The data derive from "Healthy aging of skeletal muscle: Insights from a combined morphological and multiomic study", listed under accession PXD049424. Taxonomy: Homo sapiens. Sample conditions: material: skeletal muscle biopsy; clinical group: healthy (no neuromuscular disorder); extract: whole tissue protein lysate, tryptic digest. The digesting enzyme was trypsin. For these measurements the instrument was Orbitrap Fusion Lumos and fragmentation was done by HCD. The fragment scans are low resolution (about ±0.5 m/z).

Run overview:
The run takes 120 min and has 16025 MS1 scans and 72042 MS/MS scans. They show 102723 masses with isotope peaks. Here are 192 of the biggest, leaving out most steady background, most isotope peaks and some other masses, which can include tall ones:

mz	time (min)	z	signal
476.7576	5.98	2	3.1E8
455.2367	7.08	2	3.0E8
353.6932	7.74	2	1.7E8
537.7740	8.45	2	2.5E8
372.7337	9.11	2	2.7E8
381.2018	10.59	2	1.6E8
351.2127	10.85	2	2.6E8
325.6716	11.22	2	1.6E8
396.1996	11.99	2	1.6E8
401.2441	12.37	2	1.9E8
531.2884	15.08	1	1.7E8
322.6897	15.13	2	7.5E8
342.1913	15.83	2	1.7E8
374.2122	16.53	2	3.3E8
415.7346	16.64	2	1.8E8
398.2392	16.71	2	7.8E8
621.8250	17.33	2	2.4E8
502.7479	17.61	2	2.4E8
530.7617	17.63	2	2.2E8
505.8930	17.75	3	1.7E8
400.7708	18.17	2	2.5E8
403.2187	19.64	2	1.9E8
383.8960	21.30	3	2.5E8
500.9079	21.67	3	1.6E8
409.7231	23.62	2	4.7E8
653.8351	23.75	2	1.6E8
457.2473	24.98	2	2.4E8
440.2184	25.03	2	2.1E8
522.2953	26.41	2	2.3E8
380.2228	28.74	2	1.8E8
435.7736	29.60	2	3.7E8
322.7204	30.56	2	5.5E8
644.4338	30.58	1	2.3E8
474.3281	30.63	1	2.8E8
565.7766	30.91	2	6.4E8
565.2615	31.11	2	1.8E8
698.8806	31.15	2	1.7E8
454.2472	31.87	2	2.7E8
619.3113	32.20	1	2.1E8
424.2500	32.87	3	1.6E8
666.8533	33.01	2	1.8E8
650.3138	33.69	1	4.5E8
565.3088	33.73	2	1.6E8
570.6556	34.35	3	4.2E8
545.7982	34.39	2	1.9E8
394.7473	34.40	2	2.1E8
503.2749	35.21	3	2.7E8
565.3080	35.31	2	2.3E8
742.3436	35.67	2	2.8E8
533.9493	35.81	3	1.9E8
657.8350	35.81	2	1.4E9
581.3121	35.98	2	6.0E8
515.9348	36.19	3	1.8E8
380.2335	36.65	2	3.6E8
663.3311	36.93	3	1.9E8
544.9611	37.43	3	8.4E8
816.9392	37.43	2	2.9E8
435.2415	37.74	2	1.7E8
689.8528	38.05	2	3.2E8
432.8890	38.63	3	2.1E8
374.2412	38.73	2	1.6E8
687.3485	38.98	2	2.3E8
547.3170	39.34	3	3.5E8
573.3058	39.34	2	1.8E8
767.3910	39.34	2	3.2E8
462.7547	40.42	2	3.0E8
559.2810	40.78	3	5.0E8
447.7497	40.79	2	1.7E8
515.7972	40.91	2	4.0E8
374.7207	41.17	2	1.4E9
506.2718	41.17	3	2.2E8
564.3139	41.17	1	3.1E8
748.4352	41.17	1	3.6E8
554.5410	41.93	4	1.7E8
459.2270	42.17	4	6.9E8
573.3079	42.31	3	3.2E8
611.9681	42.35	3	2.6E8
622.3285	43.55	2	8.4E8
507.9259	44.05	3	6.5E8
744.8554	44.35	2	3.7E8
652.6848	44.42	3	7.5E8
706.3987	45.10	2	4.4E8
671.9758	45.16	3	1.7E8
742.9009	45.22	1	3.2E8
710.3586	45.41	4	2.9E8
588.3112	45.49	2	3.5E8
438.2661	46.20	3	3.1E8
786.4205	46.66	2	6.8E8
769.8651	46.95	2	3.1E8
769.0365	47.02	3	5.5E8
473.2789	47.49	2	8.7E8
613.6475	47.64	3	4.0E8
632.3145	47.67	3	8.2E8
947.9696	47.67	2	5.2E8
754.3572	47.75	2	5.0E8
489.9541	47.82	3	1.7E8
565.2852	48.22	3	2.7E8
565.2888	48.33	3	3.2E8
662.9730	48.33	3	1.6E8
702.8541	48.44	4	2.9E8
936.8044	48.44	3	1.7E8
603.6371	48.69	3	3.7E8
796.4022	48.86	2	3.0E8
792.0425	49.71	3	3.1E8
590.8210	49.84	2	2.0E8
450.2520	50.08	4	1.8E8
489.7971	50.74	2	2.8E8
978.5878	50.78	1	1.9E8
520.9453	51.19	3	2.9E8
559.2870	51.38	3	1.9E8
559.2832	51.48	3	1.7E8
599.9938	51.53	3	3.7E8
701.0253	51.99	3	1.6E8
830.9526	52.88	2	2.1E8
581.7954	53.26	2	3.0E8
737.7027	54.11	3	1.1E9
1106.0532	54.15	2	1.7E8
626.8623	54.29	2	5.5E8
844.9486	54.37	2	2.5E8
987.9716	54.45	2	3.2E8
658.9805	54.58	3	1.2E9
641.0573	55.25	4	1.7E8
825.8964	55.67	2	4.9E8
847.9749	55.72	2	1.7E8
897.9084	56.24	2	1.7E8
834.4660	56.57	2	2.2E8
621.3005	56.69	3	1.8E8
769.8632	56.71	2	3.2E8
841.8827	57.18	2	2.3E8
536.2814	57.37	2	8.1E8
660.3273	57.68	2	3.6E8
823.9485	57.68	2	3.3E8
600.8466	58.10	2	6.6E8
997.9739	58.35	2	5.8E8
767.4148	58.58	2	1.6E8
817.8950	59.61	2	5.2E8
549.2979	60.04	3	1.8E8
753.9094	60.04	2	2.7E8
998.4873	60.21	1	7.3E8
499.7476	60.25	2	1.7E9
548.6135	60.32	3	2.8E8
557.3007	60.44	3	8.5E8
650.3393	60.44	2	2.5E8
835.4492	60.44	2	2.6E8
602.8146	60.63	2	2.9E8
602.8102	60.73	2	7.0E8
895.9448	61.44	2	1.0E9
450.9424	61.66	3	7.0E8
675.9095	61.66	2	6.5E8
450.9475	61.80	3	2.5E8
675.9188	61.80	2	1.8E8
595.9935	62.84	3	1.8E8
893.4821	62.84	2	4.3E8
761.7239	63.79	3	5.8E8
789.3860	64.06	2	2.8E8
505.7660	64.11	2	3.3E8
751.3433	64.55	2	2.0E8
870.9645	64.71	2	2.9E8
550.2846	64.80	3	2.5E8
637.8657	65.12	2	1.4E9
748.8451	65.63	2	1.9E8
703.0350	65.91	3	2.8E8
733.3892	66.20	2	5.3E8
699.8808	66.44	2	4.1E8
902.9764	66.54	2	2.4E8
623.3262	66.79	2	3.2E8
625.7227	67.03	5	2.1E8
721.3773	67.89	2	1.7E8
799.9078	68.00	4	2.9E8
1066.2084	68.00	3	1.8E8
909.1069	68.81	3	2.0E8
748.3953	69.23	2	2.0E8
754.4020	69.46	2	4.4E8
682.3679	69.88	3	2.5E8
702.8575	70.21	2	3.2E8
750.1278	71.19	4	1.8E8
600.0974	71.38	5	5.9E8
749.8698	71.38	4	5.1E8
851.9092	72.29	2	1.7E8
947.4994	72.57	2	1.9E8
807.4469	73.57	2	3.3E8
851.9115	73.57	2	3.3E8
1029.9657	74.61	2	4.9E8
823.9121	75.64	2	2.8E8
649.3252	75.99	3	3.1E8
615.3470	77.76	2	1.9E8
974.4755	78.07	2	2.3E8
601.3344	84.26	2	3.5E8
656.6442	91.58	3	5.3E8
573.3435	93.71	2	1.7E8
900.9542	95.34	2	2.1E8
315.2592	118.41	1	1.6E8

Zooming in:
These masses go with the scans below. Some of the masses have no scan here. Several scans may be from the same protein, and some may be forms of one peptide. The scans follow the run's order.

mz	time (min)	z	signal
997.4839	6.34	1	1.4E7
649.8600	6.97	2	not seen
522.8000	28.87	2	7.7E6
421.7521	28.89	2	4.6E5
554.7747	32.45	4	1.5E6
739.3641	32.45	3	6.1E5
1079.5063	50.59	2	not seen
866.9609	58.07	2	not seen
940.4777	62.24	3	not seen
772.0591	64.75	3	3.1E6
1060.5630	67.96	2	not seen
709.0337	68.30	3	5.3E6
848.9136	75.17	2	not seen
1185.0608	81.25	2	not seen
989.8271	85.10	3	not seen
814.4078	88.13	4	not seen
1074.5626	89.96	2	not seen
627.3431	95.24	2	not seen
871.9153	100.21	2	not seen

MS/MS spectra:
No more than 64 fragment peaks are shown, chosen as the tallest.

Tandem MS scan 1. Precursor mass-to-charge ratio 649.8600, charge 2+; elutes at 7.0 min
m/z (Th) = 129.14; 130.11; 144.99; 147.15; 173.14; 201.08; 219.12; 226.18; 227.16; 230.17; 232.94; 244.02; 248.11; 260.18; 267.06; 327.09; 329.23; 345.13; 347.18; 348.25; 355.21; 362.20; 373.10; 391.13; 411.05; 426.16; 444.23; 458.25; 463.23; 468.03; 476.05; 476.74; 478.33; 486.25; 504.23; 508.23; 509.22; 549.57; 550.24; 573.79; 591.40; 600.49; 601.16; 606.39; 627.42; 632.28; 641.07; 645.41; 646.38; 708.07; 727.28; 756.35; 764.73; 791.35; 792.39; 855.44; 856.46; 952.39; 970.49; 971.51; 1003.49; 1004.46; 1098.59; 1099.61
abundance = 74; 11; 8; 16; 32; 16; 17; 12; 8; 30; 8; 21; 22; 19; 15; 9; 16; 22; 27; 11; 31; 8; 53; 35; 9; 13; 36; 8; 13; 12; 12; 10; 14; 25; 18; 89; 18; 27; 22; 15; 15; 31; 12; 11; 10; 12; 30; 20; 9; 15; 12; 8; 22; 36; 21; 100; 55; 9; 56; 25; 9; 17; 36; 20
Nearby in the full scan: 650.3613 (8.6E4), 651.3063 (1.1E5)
Candidate peptides:
1. VTKDPIHPYTK, 99%
Source protein: Titin (TTN, Q8WZ42)
Annotation: 147.15 is y1, 248.11 is y2, 411.05 is y3, 508.23 is y4, 645.41 is y5, 855.44 is y7, 970.49 is y8, 1098.59 is y9, 600.49 is y10++, 201.08 is b2, 329.23 is b3, 444.23 is b4, 791.35 is b7, 129.14 is y1-H2O, 230.17 is y2-H2O, 426.16 is b4-H2O, 173.14 is a2, 641.07 is precursor-H2O++, 509.22 is y4 isotope, 646.38 is y5 isotope, 792.39 is b7 isotope, 856.46 is y7 isotope, 971.51 is y8 isotope, 1099.61 is y9 isotope

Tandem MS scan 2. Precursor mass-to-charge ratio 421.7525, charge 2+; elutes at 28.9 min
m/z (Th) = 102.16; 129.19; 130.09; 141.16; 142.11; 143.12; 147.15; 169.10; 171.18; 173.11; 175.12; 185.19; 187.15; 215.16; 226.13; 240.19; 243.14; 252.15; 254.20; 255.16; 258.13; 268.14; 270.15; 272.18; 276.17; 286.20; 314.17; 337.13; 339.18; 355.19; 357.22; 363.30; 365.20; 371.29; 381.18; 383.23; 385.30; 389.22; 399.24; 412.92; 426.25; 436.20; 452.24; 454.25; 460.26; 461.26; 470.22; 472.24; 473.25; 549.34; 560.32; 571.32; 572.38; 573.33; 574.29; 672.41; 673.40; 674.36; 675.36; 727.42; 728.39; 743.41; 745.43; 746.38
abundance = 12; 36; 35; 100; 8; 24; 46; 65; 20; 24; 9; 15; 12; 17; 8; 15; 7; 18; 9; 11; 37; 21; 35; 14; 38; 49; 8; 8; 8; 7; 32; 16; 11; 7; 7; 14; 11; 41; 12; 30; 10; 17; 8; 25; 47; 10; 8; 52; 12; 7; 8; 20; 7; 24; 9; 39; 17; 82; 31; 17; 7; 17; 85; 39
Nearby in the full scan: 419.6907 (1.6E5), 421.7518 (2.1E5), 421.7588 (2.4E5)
Candidate peptides:
1. PATLALEK, 99%
Source protein: Titin (TTN, Q8WZ42)
Annotation: 147.15 is y1, 276.17 is y2, 389.22 is y3, 460.26 is y4, 573.33 is y5, 674.36 is y6, 745.43 is y7, 169.10 is b2, 270.15 is b3, 383.23 is b4, 454.25 is b5, 371.29 is y3-H2O, 727.42 is y7-H2O, 252.15 is b3-H2O, 365.20 is b4-H2O, 436.20 is b5-H2O, 549.34 is b6-H2O, 141.16 is a2, 355.19 is a4, 426.25 is a5, 412.92 is precursor-H2O++, 461.26 is y4 isotope, 574.29 is y5 isotope, 675.36 is y6 isotope, 746.38 is y7 isotope

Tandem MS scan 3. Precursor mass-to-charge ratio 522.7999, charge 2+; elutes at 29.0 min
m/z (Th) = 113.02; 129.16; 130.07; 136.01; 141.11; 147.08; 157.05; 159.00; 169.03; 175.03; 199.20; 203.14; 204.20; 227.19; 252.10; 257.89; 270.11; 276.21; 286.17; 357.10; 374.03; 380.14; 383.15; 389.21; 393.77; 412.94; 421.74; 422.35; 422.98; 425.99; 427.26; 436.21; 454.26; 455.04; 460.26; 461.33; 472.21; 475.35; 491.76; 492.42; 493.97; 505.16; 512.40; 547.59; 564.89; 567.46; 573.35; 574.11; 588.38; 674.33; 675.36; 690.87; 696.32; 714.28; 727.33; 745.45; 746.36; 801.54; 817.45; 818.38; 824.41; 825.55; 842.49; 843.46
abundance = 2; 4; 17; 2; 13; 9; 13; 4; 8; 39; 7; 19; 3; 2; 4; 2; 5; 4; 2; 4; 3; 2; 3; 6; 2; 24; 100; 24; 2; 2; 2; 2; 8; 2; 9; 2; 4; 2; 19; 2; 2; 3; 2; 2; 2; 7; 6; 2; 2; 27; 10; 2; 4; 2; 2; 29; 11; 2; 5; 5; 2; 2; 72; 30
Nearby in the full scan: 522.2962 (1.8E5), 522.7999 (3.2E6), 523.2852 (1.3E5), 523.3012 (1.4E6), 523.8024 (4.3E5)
Relative to scan 2, this peptide measures about 202.09 Da heavier. The two peak together, so the shorter may have broken off the longer in the ion source. Recurring here: that scan's y1, y2, y3, y4, y5, y6 and y7. Shifted by that mass: that scan's b3 to 472.21 (b5 here).
Candidate peptides:
1. TTPATLALEK, 99%
Source protein: Titin (TTN, Q8WZ42)
Annotation: 147.08 is y1, 276.21 is y2, 389.21 is y3, 460.26 is y4, 573.35 is y5, 674.33 is y6, 745.45 is y7, 842.49 is y8, 421.74 is y8++, 203.14 is b2, 472.21 is b5, 129.16 is y1-H2O, 130.07 is y1-NH3, 412.94 is y8-H2O++, 454.26 is b5-H2O, 175.03 is a2, 461.33 is y4 isotope, 675.36 is y6 isotope, 746.36 is y7 isotope, 843.46 is y8 isotope

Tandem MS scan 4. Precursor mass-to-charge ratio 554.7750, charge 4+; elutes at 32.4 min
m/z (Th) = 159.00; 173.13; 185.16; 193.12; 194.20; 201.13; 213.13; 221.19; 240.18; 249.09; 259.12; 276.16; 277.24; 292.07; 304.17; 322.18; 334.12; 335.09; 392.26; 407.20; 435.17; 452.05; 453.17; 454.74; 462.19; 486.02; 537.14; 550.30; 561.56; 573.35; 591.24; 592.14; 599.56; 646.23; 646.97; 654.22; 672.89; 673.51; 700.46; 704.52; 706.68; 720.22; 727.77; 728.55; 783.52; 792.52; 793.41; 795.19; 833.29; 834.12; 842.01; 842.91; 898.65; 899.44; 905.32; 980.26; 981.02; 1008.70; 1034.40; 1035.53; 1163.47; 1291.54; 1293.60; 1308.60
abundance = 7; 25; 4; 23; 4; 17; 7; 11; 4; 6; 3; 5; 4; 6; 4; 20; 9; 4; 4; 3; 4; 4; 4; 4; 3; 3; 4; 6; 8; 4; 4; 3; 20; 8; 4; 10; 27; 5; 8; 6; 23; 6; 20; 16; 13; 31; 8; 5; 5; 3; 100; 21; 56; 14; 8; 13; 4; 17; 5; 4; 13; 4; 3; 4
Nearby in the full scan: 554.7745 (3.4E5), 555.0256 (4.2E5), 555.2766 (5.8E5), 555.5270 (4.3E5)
Candidate peptides:
1. VTGYIVEYKEEGKEEWEK, 99%
Source protein: Titin (TTN, Q8WZ42)
Annotation: 276.16 is y2, 462.19 is y3, 591.24 is y4, 720.22 is y5, 905.32 is y7, 453.17 is y7++, 1034.40 is y8, 1163.47 is y9, 1291.54 is y10, 646.23 is y10++, 727.77 is y11++, 792.52 is y12++, 842.01 is y13++, 561.56 is y13+++, 898.65 is y14++, 599.56 is y14+++, 980.26 is y15++, 1008.70 is y16++, 672.89 is y16+++, 706.68 is y17+++, 201.13 is b2, 259.12 is y2-NH3, 783.52 is y12-H2O++, 700.46 is y17-H2O+++, 240.18 is b3-H2O, 1293.60 is b11-H2O, 173.13 is a2, 159.00 is imm W

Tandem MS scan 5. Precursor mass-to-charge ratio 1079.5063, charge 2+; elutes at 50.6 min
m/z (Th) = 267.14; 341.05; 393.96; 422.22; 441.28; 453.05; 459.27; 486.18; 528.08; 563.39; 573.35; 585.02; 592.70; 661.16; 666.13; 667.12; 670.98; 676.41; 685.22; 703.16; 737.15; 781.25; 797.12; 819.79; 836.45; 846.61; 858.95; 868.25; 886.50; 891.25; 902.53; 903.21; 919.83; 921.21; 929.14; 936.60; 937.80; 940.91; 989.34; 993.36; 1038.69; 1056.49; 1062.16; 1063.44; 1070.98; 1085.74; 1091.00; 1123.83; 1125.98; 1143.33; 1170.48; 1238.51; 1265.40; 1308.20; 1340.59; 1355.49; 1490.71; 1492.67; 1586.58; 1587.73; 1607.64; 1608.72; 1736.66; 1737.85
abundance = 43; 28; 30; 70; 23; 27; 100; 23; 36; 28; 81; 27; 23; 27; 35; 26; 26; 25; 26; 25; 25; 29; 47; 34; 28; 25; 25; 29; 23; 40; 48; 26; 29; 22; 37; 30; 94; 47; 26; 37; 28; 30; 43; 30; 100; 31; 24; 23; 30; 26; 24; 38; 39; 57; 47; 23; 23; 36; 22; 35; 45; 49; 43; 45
Candidate peptides:
1. [+27.9949]-NAAHEDGGIYSLTVENPAGSK, 40%
2. anything else, 60%
Source protein: Titin (TTN, Q8WZ42), if the peptide is right
Annotation: 459.27 is y5, 573.35 is y6, 902.53 is y9, 1265.40 is y12, 1492.67 is y15, 1607.64 is y16, 1736.66 is y17, 937.80 is y18++, 422.22 is b4, 666.13 is b6, 1056.49 is b10, 1143.33 is b11, 441.28 is y5-H2O, 685.22 is y7-NH3, 267.14 is b3-H2O, 1238.51 is b12-H2O, 393.96 is a4, 1608.72 is y16 isotope, 1737.85 is y17 isotope

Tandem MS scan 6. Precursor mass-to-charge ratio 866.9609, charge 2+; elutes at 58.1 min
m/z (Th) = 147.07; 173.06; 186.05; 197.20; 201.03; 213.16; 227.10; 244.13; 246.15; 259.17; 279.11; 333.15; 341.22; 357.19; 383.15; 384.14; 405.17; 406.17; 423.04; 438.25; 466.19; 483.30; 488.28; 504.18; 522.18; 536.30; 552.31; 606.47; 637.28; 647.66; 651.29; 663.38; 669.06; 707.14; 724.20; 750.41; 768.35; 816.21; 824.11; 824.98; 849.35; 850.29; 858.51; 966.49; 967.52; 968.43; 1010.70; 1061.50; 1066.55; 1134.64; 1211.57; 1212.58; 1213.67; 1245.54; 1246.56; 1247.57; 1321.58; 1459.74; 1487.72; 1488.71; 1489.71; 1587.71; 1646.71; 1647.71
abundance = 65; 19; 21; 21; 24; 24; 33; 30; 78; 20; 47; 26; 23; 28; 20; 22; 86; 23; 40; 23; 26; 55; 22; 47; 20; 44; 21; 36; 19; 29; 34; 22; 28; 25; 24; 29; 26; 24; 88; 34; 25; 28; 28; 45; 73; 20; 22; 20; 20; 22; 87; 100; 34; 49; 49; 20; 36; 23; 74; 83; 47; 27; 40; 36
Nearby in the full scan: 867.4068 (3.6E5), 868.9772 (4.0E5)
Candidate peptides:
1. EPIT[-18.0106]VPERPEDLEVK, 35%
2. anything else, 65%
Source protein: Titin (TTN, Q8WZ42), if the peptide is right
Annotation: 147.07 is y1, 246.15 is y2, 488.28 is y4, 1211.57 is y10, 606.47 is y10++, 227.10 is b2, 423.04 is b4, 522.18 is b5, 1245.54 is b11, 1487.72 is b13, 357.19 is y3-H2O, 405.17 is b4-H2O, 504.18 is b5-H2O, 1459.74 is a13, 406.17 is b4-H2O isotope

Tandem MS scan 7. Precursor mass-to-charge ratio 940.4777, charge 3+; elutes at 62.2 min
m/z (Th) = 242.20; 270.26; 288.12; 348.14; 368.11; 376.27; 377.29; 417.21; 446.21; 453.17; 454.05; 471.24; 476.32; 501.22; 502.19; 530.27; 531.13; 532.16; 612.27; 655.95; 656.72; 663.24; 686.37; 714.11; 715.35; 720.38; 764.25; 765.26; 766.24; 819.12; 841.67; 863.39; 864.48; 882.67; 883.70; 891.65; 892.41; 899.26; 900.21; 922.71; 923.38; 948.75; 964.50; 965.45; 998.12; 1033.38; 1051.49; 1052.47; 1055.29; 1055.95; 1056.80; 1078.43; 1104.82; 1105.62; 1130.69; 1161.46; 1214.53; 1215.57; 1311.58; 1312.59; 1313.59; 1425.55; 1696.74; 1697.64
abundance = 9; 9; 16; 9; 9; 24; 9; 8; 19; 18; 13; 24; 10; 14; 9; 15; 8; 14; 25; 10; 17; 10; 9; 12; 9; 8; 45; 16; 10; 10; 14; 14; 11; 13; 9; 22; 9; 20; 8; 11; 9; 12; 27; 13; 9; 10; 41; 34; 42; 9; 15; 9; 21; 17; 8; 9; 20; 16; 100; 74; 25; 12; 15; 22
Candidate peptides:
1. KGFC[+47.9847]QVNVVDRPGPPVGPVSFDEVTK, 30%
2. anything else, 70%
Source protein: Titin (TTN, Q8WZ42), if the peptide is right
Annotation: 476.32 is y4, 1078.43 is y10, 686.37 is y13++, 841.67 is y16++, 899.26 is y17++, 1055.29 is y20++, 1104.82 is y21++, 612.27 is b5, 720.38 is y6-H2O, 764.25 is b14-H2O++, 948.75 is y18++ or b18++, 998.12 is b19++ or y19++

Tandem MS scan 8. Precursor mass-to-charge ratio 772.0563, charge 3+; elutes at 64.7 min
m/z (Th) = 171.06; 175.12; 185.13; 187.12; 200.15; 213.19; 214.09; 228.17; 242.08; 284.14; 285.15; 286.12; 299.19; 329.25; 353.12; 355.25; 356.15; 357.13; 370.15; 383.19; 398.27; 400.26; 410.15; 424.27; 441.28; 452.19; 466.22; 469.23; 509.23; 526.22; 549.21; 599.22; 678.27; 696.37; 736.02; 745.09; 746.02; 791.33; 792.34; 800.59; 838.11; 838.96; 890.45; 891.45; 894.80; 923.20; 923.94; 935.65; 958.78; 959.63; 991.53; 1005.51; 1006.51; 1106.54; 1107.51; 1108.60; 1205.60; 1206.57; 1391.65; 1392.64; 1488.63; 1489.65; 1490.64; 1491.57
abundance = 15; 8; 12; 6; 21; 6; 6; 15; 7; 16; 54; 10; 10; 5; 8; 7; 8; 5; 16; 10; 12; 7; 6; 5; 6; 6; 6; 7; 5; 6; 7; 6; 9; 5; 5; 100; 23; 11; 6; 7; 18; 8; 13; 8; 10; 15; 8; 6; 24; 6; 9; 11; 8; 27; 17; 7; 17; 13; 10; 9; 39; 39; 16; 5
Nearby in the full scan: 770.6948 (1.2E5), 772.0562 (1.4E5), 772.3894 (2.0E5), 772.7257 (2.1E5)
Candidate peptides: no reliable match

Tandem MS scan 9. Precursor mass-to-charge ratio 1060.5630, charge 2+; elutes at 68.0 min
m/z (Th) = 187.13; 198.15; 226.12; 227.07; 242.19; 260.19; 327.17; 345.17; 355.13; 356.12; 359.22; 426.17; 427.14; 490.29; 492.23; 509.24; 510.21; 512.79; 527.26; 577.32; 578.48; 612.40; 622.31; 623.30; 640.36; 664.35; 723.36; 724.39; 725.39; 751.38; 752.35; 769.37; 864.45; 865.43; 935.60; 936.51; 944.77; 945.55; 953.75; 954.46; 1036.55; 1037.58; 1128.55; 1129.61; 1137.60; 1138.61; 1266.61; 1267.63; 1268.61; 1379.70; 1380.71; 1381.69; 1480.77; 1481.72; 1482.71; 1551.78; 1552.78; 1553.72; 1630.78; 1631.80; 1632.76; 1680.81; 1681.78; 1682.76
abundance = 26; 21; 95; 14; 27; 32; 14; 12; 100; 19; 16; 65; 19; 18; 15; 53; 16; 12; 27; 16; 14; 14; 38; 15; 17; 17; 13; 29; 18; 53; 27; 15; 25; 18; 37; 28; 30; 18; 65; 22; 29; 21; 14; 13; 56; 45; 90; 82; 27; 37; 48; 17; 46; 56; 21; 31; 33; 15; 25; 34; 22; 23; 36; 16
Candidate peptides:
1. TLPQEATIETTAISSSMVIK, 99%
Source protein: Titin (TTN, Q8WZ42)
Annotation: 260.19 is y2, 359.22 is y3, 490.29 is y4, 577.32 is y5, 664.35 is y6, 751.38 is y7, 864.45 is y8, 935.60 is y9, 1036.55 is y10, 1137.60 is y11, 1266.61 is y12, 1379.70 is y13, 1480.77 is y14, 1551.78 is y15, 1680.81 is y16, 953.75 is y18++, 640.36 is b6, 1630.78 is b16, 242.19 is y2-H2O, 198.15 is b2-NH3, 622.31 is b6-H2O, 723.36 is b7-H2O, 724.39 is b7-NH3, 187.13 is a2, 612.40 is a6, 725.39 is b7-NH3 isotope, 752.35 is y7 isotope, 865.43 is y8 isotope, 936.51 is y9 isotope, 1037.58 is y10 isotope, 1138.61 is y11 isotope, 1267.63 is y12 isotope, 1552.78 is y15 isotope

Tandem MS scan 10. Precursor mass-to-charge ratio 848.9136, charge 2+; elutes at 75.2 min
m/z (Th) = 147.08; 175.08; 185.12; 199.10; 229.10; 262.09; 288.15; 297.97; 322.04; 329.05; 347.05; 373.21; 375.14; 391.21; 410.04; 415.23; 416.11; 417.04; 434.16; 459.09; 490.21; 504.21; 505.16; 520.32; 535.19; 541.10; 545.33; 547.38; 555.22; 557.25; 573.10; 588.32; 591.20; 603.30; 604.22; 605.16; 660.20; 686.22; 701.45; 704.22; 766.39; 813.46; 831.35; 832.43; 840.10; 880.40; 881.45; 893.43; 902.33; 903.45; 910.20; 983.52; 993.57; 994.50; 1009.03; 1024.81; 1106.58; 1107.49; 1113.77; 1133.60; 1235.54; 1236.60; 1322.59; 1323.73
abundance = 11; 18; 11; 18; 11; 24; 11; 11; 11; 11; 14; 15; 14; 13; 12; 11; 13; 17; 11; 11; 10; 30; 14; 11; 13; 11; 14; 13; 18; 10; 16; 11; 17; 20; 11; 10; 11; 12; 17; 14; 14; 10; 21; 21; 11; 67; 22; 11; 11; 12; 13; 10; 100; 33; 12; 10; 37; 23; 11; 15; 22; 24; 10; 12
Candidate peptides:
1. YD[-18.0106]GGSEIINYVLESR, 80%
2. anything else, 20%
Source protein: Titin (TTN, Q8WZ42), if the peptide is right
Annotation: 175.08 is y1, 262.09 is y2, 391.21 is y3, 504.21 is y4, 603.30 is y5, 766.39 is y6, 880.40 is y7, 993.57 is y8, 1106.58 is y9, 1235.54 is y10, 1322.59 is y11, 375.14 is b4, 591.20 is b6, 704.22 is b7, 573.10 is b6-H2O, 686.22 is b7-H2O, 347.05 is a4, 434.16 is a5, 840.10 is precursor-H2O++, 505.16 is y4 isotope, 881.45 is y7 isotope, 994.50 is y8 isotope, 1107.49 is y9 isotope

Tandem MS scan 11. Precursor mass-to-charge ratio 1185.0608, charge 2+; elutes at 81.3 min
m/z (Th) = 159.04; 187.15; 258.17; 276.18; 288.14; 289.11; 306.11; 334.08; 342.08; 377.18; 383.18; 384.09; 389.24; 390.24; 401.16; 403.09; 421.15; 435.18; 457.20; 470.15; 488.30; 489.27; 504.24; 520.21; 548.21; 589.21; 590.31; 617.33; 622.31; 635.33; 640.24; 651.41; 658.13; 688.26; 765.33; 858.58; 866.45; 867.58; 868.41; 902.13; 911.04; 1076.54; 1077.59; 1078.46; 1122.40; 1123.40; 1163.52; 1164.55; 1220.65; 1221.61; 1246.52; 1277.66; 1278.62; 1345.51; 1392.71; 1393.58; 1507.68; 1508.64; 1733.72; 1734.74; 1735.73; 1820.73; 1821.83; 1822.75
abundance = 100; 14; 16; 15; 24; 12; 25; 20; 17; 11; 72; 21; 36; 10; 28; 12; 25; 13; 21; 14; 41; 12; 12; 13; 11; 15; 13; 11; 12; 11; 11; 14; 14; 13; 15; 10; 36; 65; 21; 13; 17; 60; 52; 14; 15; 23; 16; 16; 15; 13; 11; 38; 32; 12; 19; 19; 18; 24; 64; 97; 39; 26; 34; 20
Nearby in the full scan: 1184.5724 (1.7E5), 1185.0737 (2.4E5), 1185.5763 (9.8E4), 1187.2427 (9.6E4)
Candidate peptides:
1. LTWFSPEDDGGSPITNYVIEK selected as M+1, 40%
2. LTWFSPEDDGGSPITN[+0.9840]YVIEK, 10%
3. anything else, 50%
Source protein: Titin (TTN, Q8WZ42), if the peptide is right
Annotation (best match): 276.18 is y2, 389.24 is y3, 488.30 is y4, 651.41 is y5, 765.33 is y6, 866.45 is y7, 1076.54 is y9, 1163.52 is y10, 1220.65 is y11, 1277.66 is y12, 1392.71 is y13, 1507.68 is y14, 1733.72 is y16, 867.58 is y16++, 1820.73 is y17, 911.04 is y17++, 401.16 is b3, 548.21 is b4, 635.33 is b5, 258.17 is y2-H2O, 858.58 is y16-H2O++, 383.18 is b3-H2O, 617.33 is b5-H2O, 187.15 is a2, 520.21 is a4, 159.04 is imm W, 384.09 is b3-H2O isotope, 390.24 is y3 isotope, 489.27 is y4 isotope, 1077.59 is y9 isotope, 1221.61 is y11 isotope, 1278.62 is y12 isotope, 1393.58 is y13 isotope, 1821.83 is y17 isotope

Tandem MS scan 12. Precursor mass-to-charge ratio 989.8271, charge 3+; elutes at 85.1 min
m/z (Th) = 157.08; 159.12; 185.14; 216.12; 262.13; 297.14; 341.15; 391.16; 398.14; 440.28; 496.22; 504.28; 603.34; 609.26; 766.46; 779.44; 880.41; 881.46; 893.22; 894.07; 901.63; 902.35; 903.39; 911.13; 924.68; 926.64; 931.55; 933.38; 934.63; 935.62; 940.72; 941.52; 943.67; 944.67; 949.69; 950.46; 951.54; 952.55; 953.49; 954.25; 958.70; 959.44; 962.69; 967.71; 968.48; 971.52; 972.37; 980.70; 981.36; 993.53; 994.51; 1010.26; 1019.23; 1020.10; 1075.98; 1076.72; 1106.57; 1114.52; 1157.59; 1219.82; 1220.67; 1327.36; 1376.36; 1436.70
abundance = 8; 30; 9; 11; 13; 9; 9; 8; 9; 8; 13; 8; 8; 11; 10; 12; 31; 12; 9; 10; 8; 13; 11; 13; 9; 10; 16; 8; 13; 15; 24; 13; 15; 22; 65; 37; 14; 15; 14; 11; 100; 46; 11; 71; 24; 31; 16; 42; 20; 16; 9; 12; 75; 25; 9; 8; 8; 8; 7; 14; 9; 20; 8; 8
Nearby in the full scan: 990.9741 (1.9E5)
Candidate peptides:
1. NTVTLTWN[+0.9840]PPKYDGGSEIINYVLESR, 85%
2. anything else, 15%
Source protein: Titin (TTN, Q8WZ42)
Annotation: 262.13 is y2, 391.16 is y3, 504.28 is y4, 603.34 is y5, 880.41 is y7, 993.53 is y8, 1106.57 is y9, 1436.70 is y13, 1019.23 is y18++, 1076.72 is y19++, 1327.36 is y23++, 216.12 is b2, 157.08 is y1-H2O, 297.14 is b3-H2O, 398.14 is b4-H2O, 766.46 is y6 or b13++, 931.55 is b17++ or b8, 159.12 is imm W, 881.46 is y7 isotope, 994.51 is y8 isotope

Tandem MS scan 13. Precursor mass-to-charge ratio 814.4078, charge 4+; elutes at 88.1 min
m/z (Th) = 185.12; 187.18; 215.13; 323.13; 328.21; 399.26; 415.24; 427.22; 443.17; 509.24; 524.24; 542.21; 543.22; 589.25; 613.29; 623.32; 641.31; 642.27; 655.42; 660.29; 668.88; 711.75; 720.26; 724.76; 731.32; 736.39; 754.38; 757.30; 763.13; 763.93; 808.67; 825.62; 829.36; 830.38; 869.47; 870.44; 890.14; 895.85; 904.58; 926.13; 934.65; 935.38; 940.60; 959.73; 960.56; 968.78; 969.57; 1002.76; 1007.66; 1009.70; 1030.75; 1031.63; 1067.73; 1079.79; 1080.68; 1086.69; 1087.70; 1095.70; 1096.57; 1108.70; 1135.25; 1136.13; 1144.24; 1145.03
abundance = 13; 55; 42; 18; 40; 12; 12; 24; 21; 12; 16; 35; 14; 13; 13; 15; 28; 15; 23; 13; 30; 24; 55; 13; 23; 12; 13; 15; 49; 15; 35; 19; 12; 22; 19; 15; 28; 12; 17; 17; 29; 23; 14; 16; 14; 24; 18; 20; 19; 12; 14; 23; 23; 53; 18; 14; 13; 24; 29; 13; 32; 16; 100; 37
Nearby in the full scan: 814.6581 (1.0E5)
Candidate peptides:
1. TIIVDVLDVPGPVGTPFLAHNLTNESC[+305.0682]K, 85%
2. anything else, 15%
Source protein: Titin (TTN, Q8WZ42)
Annotation: 443.17 is y5++, 940.60 is y14++, 1095.70 is y18++, 1144.24 is y19++, 763.13 is y19+++, 215.13 is b2, 328.21 is b3, 427.22 is b4, 542.21 is b5, 641.31 is b6, 754.38 is b7, 869.47 is b8, 1135.25 is b22++, 524.24 is b5-H2O, 623.32 is b6-H2O, 736.39 is b7-H2O, 187.18 is a2, 399.26 is a4, 543.22 is b5 isotope

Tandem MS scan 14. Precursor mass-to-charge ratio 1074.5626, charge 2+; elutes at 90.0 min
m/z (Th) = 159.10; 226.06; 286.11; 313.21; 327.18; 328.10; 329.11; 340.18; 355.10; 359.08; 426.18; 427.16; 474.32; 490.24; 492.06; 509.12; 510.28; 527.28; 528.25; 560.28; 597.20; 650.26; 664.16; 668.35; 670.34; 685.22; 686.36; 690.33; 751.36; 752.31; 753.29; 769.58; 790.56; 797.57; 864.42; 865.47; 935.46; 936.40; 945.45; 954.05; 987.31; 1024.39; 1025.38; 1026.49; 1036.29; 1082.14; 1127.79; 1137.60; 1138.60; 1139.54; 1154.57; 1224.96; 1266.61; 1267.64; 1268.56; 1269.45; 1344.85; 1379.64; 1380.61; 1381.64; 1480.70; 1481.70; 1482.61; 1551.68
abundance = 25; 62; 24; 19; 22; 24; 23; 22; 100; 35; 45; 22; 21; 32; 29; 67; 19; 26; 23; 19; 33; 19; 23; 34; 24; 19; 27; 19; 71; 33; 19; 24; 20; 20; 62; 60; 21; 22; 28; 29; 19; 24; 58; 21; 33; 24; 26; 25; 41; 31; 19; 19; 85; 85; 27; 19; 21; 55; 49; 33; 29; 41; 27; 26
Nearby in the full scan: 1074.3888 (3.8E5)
Candidate peptides:
1. [+27.9949]-TLPQEATIETTAISSSMVIK, 35%
2. T[+27.9949]LPQEATIETTAISSSMVIK, 20%
3. anything else, 45%
Source protein: Titin (TTN, Q8WZ42), if the peptide is right
Annotation (best match): 359.08 is y3, 490.24 is y4, 664.16 is y6, 751.36 is y7, 864.42 is y8, 935.46 is y9, 1137.60 is y11, 1266.61 is y12, 1379.64 is y13, 690.33 is y13++, 1480.70 is y14, 1551.68 is y15, 340.18 is b3, 597.20 is b5, 668.35 is b6, 650.26 is b6-H2O, 560.28 is y5-NH3 or y11-H2O++, 752.31 is y7 isotope, 1380.61 is y13 isotope

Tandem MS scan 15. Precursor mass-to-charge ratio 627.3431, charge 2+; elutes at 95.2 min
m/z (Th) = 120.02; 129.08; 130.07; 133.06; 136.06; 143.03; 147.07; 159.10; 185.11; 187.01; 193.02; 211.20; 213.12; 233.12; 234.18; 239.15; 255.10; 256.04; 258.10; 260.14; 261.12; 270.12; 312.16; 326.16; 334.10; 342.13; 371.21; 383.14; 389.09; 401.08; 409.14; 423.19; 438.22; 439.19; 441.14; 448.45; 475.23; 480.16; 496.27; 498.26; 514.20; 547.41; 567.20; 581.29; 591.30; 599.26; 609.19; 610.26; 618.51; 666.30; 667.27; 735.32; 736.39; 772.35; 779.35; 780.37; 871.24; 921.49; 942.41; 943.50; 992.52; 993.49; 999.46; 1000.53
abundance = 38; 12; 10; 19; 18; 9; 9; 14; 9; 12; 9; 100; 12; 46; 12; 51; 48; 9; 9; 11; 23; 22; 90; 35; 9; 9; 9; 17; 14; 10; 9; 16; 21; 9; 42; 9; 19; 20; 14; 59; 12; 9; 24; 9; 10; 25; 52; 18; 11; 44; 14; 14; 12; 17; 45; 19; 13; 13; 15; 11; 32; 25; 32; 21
Candidate peptides:
1. [+27.9949]-ILGYIVEYQK, 85%
2. anything else, 15%
Source protein: Titin (TTN, Q8WZ42)
Annotation: 147.07 is y1, 438.22 is y3, 567.20 is y4, 666.30 is y5, 779.35 is y6, 942.41 is y7, 999.46 is y8, 255.10 is b2, 312.16 is b3, 475.23 is b4, 129.08 is y1-H2O, 258.10 is y2-NH3, 618.51 is precursor-H2O++, 136.06 is imm Y, 667.27 is y5 isotope, 780.37 is y6 isotope, 943.50 is y7 isotope, 1000.53 is y8 isotope

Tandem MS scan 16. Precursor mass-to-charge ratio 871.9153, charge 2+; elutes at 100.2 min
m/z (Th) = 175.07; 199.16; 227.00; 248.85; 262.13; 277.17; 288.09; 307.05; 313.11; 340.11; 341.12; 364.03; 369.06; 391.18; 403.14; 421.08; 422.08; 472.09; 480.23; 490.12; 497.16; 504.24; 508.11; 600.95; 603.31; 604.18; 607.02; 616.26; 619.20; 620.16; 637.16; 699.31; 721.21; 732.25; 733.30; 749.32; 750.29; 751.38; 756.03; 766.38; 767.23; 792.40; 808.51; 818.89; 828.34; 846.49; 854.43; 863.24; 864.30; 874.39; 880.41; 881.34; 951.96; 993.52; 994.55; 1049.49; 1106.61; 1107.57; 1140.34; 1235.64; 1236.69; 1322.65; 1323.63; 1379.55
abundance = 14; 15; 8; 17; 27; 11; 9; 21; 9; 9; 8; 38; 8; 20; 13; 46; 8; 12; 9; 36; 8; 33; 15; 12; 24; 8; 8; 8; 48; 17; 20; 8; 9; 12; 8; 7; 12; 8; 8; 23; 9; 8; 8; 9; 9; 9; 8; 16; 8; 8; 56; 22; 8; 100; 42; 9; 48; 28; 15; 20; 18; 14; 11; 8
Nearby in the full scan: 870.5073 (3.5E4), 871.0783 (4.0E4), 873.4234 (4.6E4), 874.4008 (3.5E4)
Against scan 12, this peptide measures about 1224.64 Da lighter. The peaks in common include scan 12's y2, y3, y4, y5, y7, y8 and y9.
Candidate peptides:
1. [+27.9949]-YDGGSEIINYVLESR, 85%
2. anything else, 15%
Source protein: Titin (TTN, Q8WZ42)
Annotation: 175.07 is y1, 262.13 is y2, 391.18 is y3, 504.24 is y4, 603.31 is y5, 766.38 is y6, 880.41 is y7, 993.52 is y8, 497.16 is y8++, 1106.61 is y9, 1235.64 is y10, 1322.65 is y11, 1379.55 is y12, 307.05 is b2, 364.03 is b3, 421.08 is b4, 508.11 is b5, 637.16 is b6, 750.29 is b7, 1140.34 is b10, 749.32 is y6-NH3, 403.14 is b4-H2O, 490.12 is b5-H2O, 619.20 is b6-H2O, 732.25 is b7-H2O, 422.08 is b4 isotope, 604.18 is y5 isotope, 620.16 is b6-H2O isotope, 767.23 is y6 isotope, 881.34 is y7 isotope, 994.55 is y8 isotope, 1107.57 is y9 isotope, 1236.69 is y10 isotope, 1323.63 is y11 isotope

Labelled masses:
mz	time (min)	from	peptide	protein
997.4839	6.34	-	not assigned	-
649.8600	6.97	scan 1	VTKDPIHPYTK	TTN
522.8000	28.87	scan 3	TTPATLALEK	TTN
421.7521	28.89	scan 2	PATLALEK	TTN
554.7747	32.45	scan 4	VTGYIVEYKEEGKEEWEK	TTN
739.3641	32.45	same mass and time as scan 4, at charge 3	VTGYIVEYKEEGKEEWEK	TTN
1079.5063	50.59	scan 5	[+27.9949]-NAAHEDGGIYSLTVENPAGSK (only a guess)	TTN, if the peptide is right
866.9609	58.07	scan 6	EPIT[-18.0106]VPERPEDLEVK (only a guess)	TTN, if the peptide is right
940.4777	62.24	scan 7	KGFC[+47.9847]QVNVVDRPGPPVGPVSFDEVTK (only a guess)	TTN, if the peptide is right
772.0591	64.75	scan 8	not assigned	-
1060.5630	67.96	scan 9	TLPQEATIETTAISSSMVIK	TTN
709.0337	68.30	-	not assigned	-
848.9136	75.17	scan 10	YD[-18.0106]GGSEIINYVLESR (uncertain)	TTN, if the peptide is right
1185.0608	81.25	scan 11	LTWFSPEDDGGSPITNYVIEK selected as M+1 (only a guess)	TTN, if the peptide is right
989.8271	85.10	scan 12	NTVTLTWN[+0.9840]PPKYDGGSEIINYVLESR	TTN
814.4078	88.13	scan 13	TIIVDVLDVPGPVGTPFLAHNLTNESC[+305.0682]K	TTN
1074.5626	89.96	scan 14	[+27.9949]-TLPQEATIETTAISSSMVIK (only a guess)	TTN, if the peptide is right
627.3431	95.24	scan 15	[+27.9949]-ILGYIVEYQK	TTN
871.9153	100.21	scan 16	[+27.9949]-YDGGSEIINYVLESR	TTN

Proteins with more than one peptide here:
- Scans 1, 2, 3, 4, 9, 12, 13, 15 and 16: 9 peptides of Titin (TTN, Q8WZ42). These scans cover residues 17379-17396, 17491-17510, 17534-17561, 17658-17683, 17796-17805, 17987-17997 and 18071-18080 of its 34350 residues. Scans 5, 6, 7, 10, 11 and 14 may belong here too.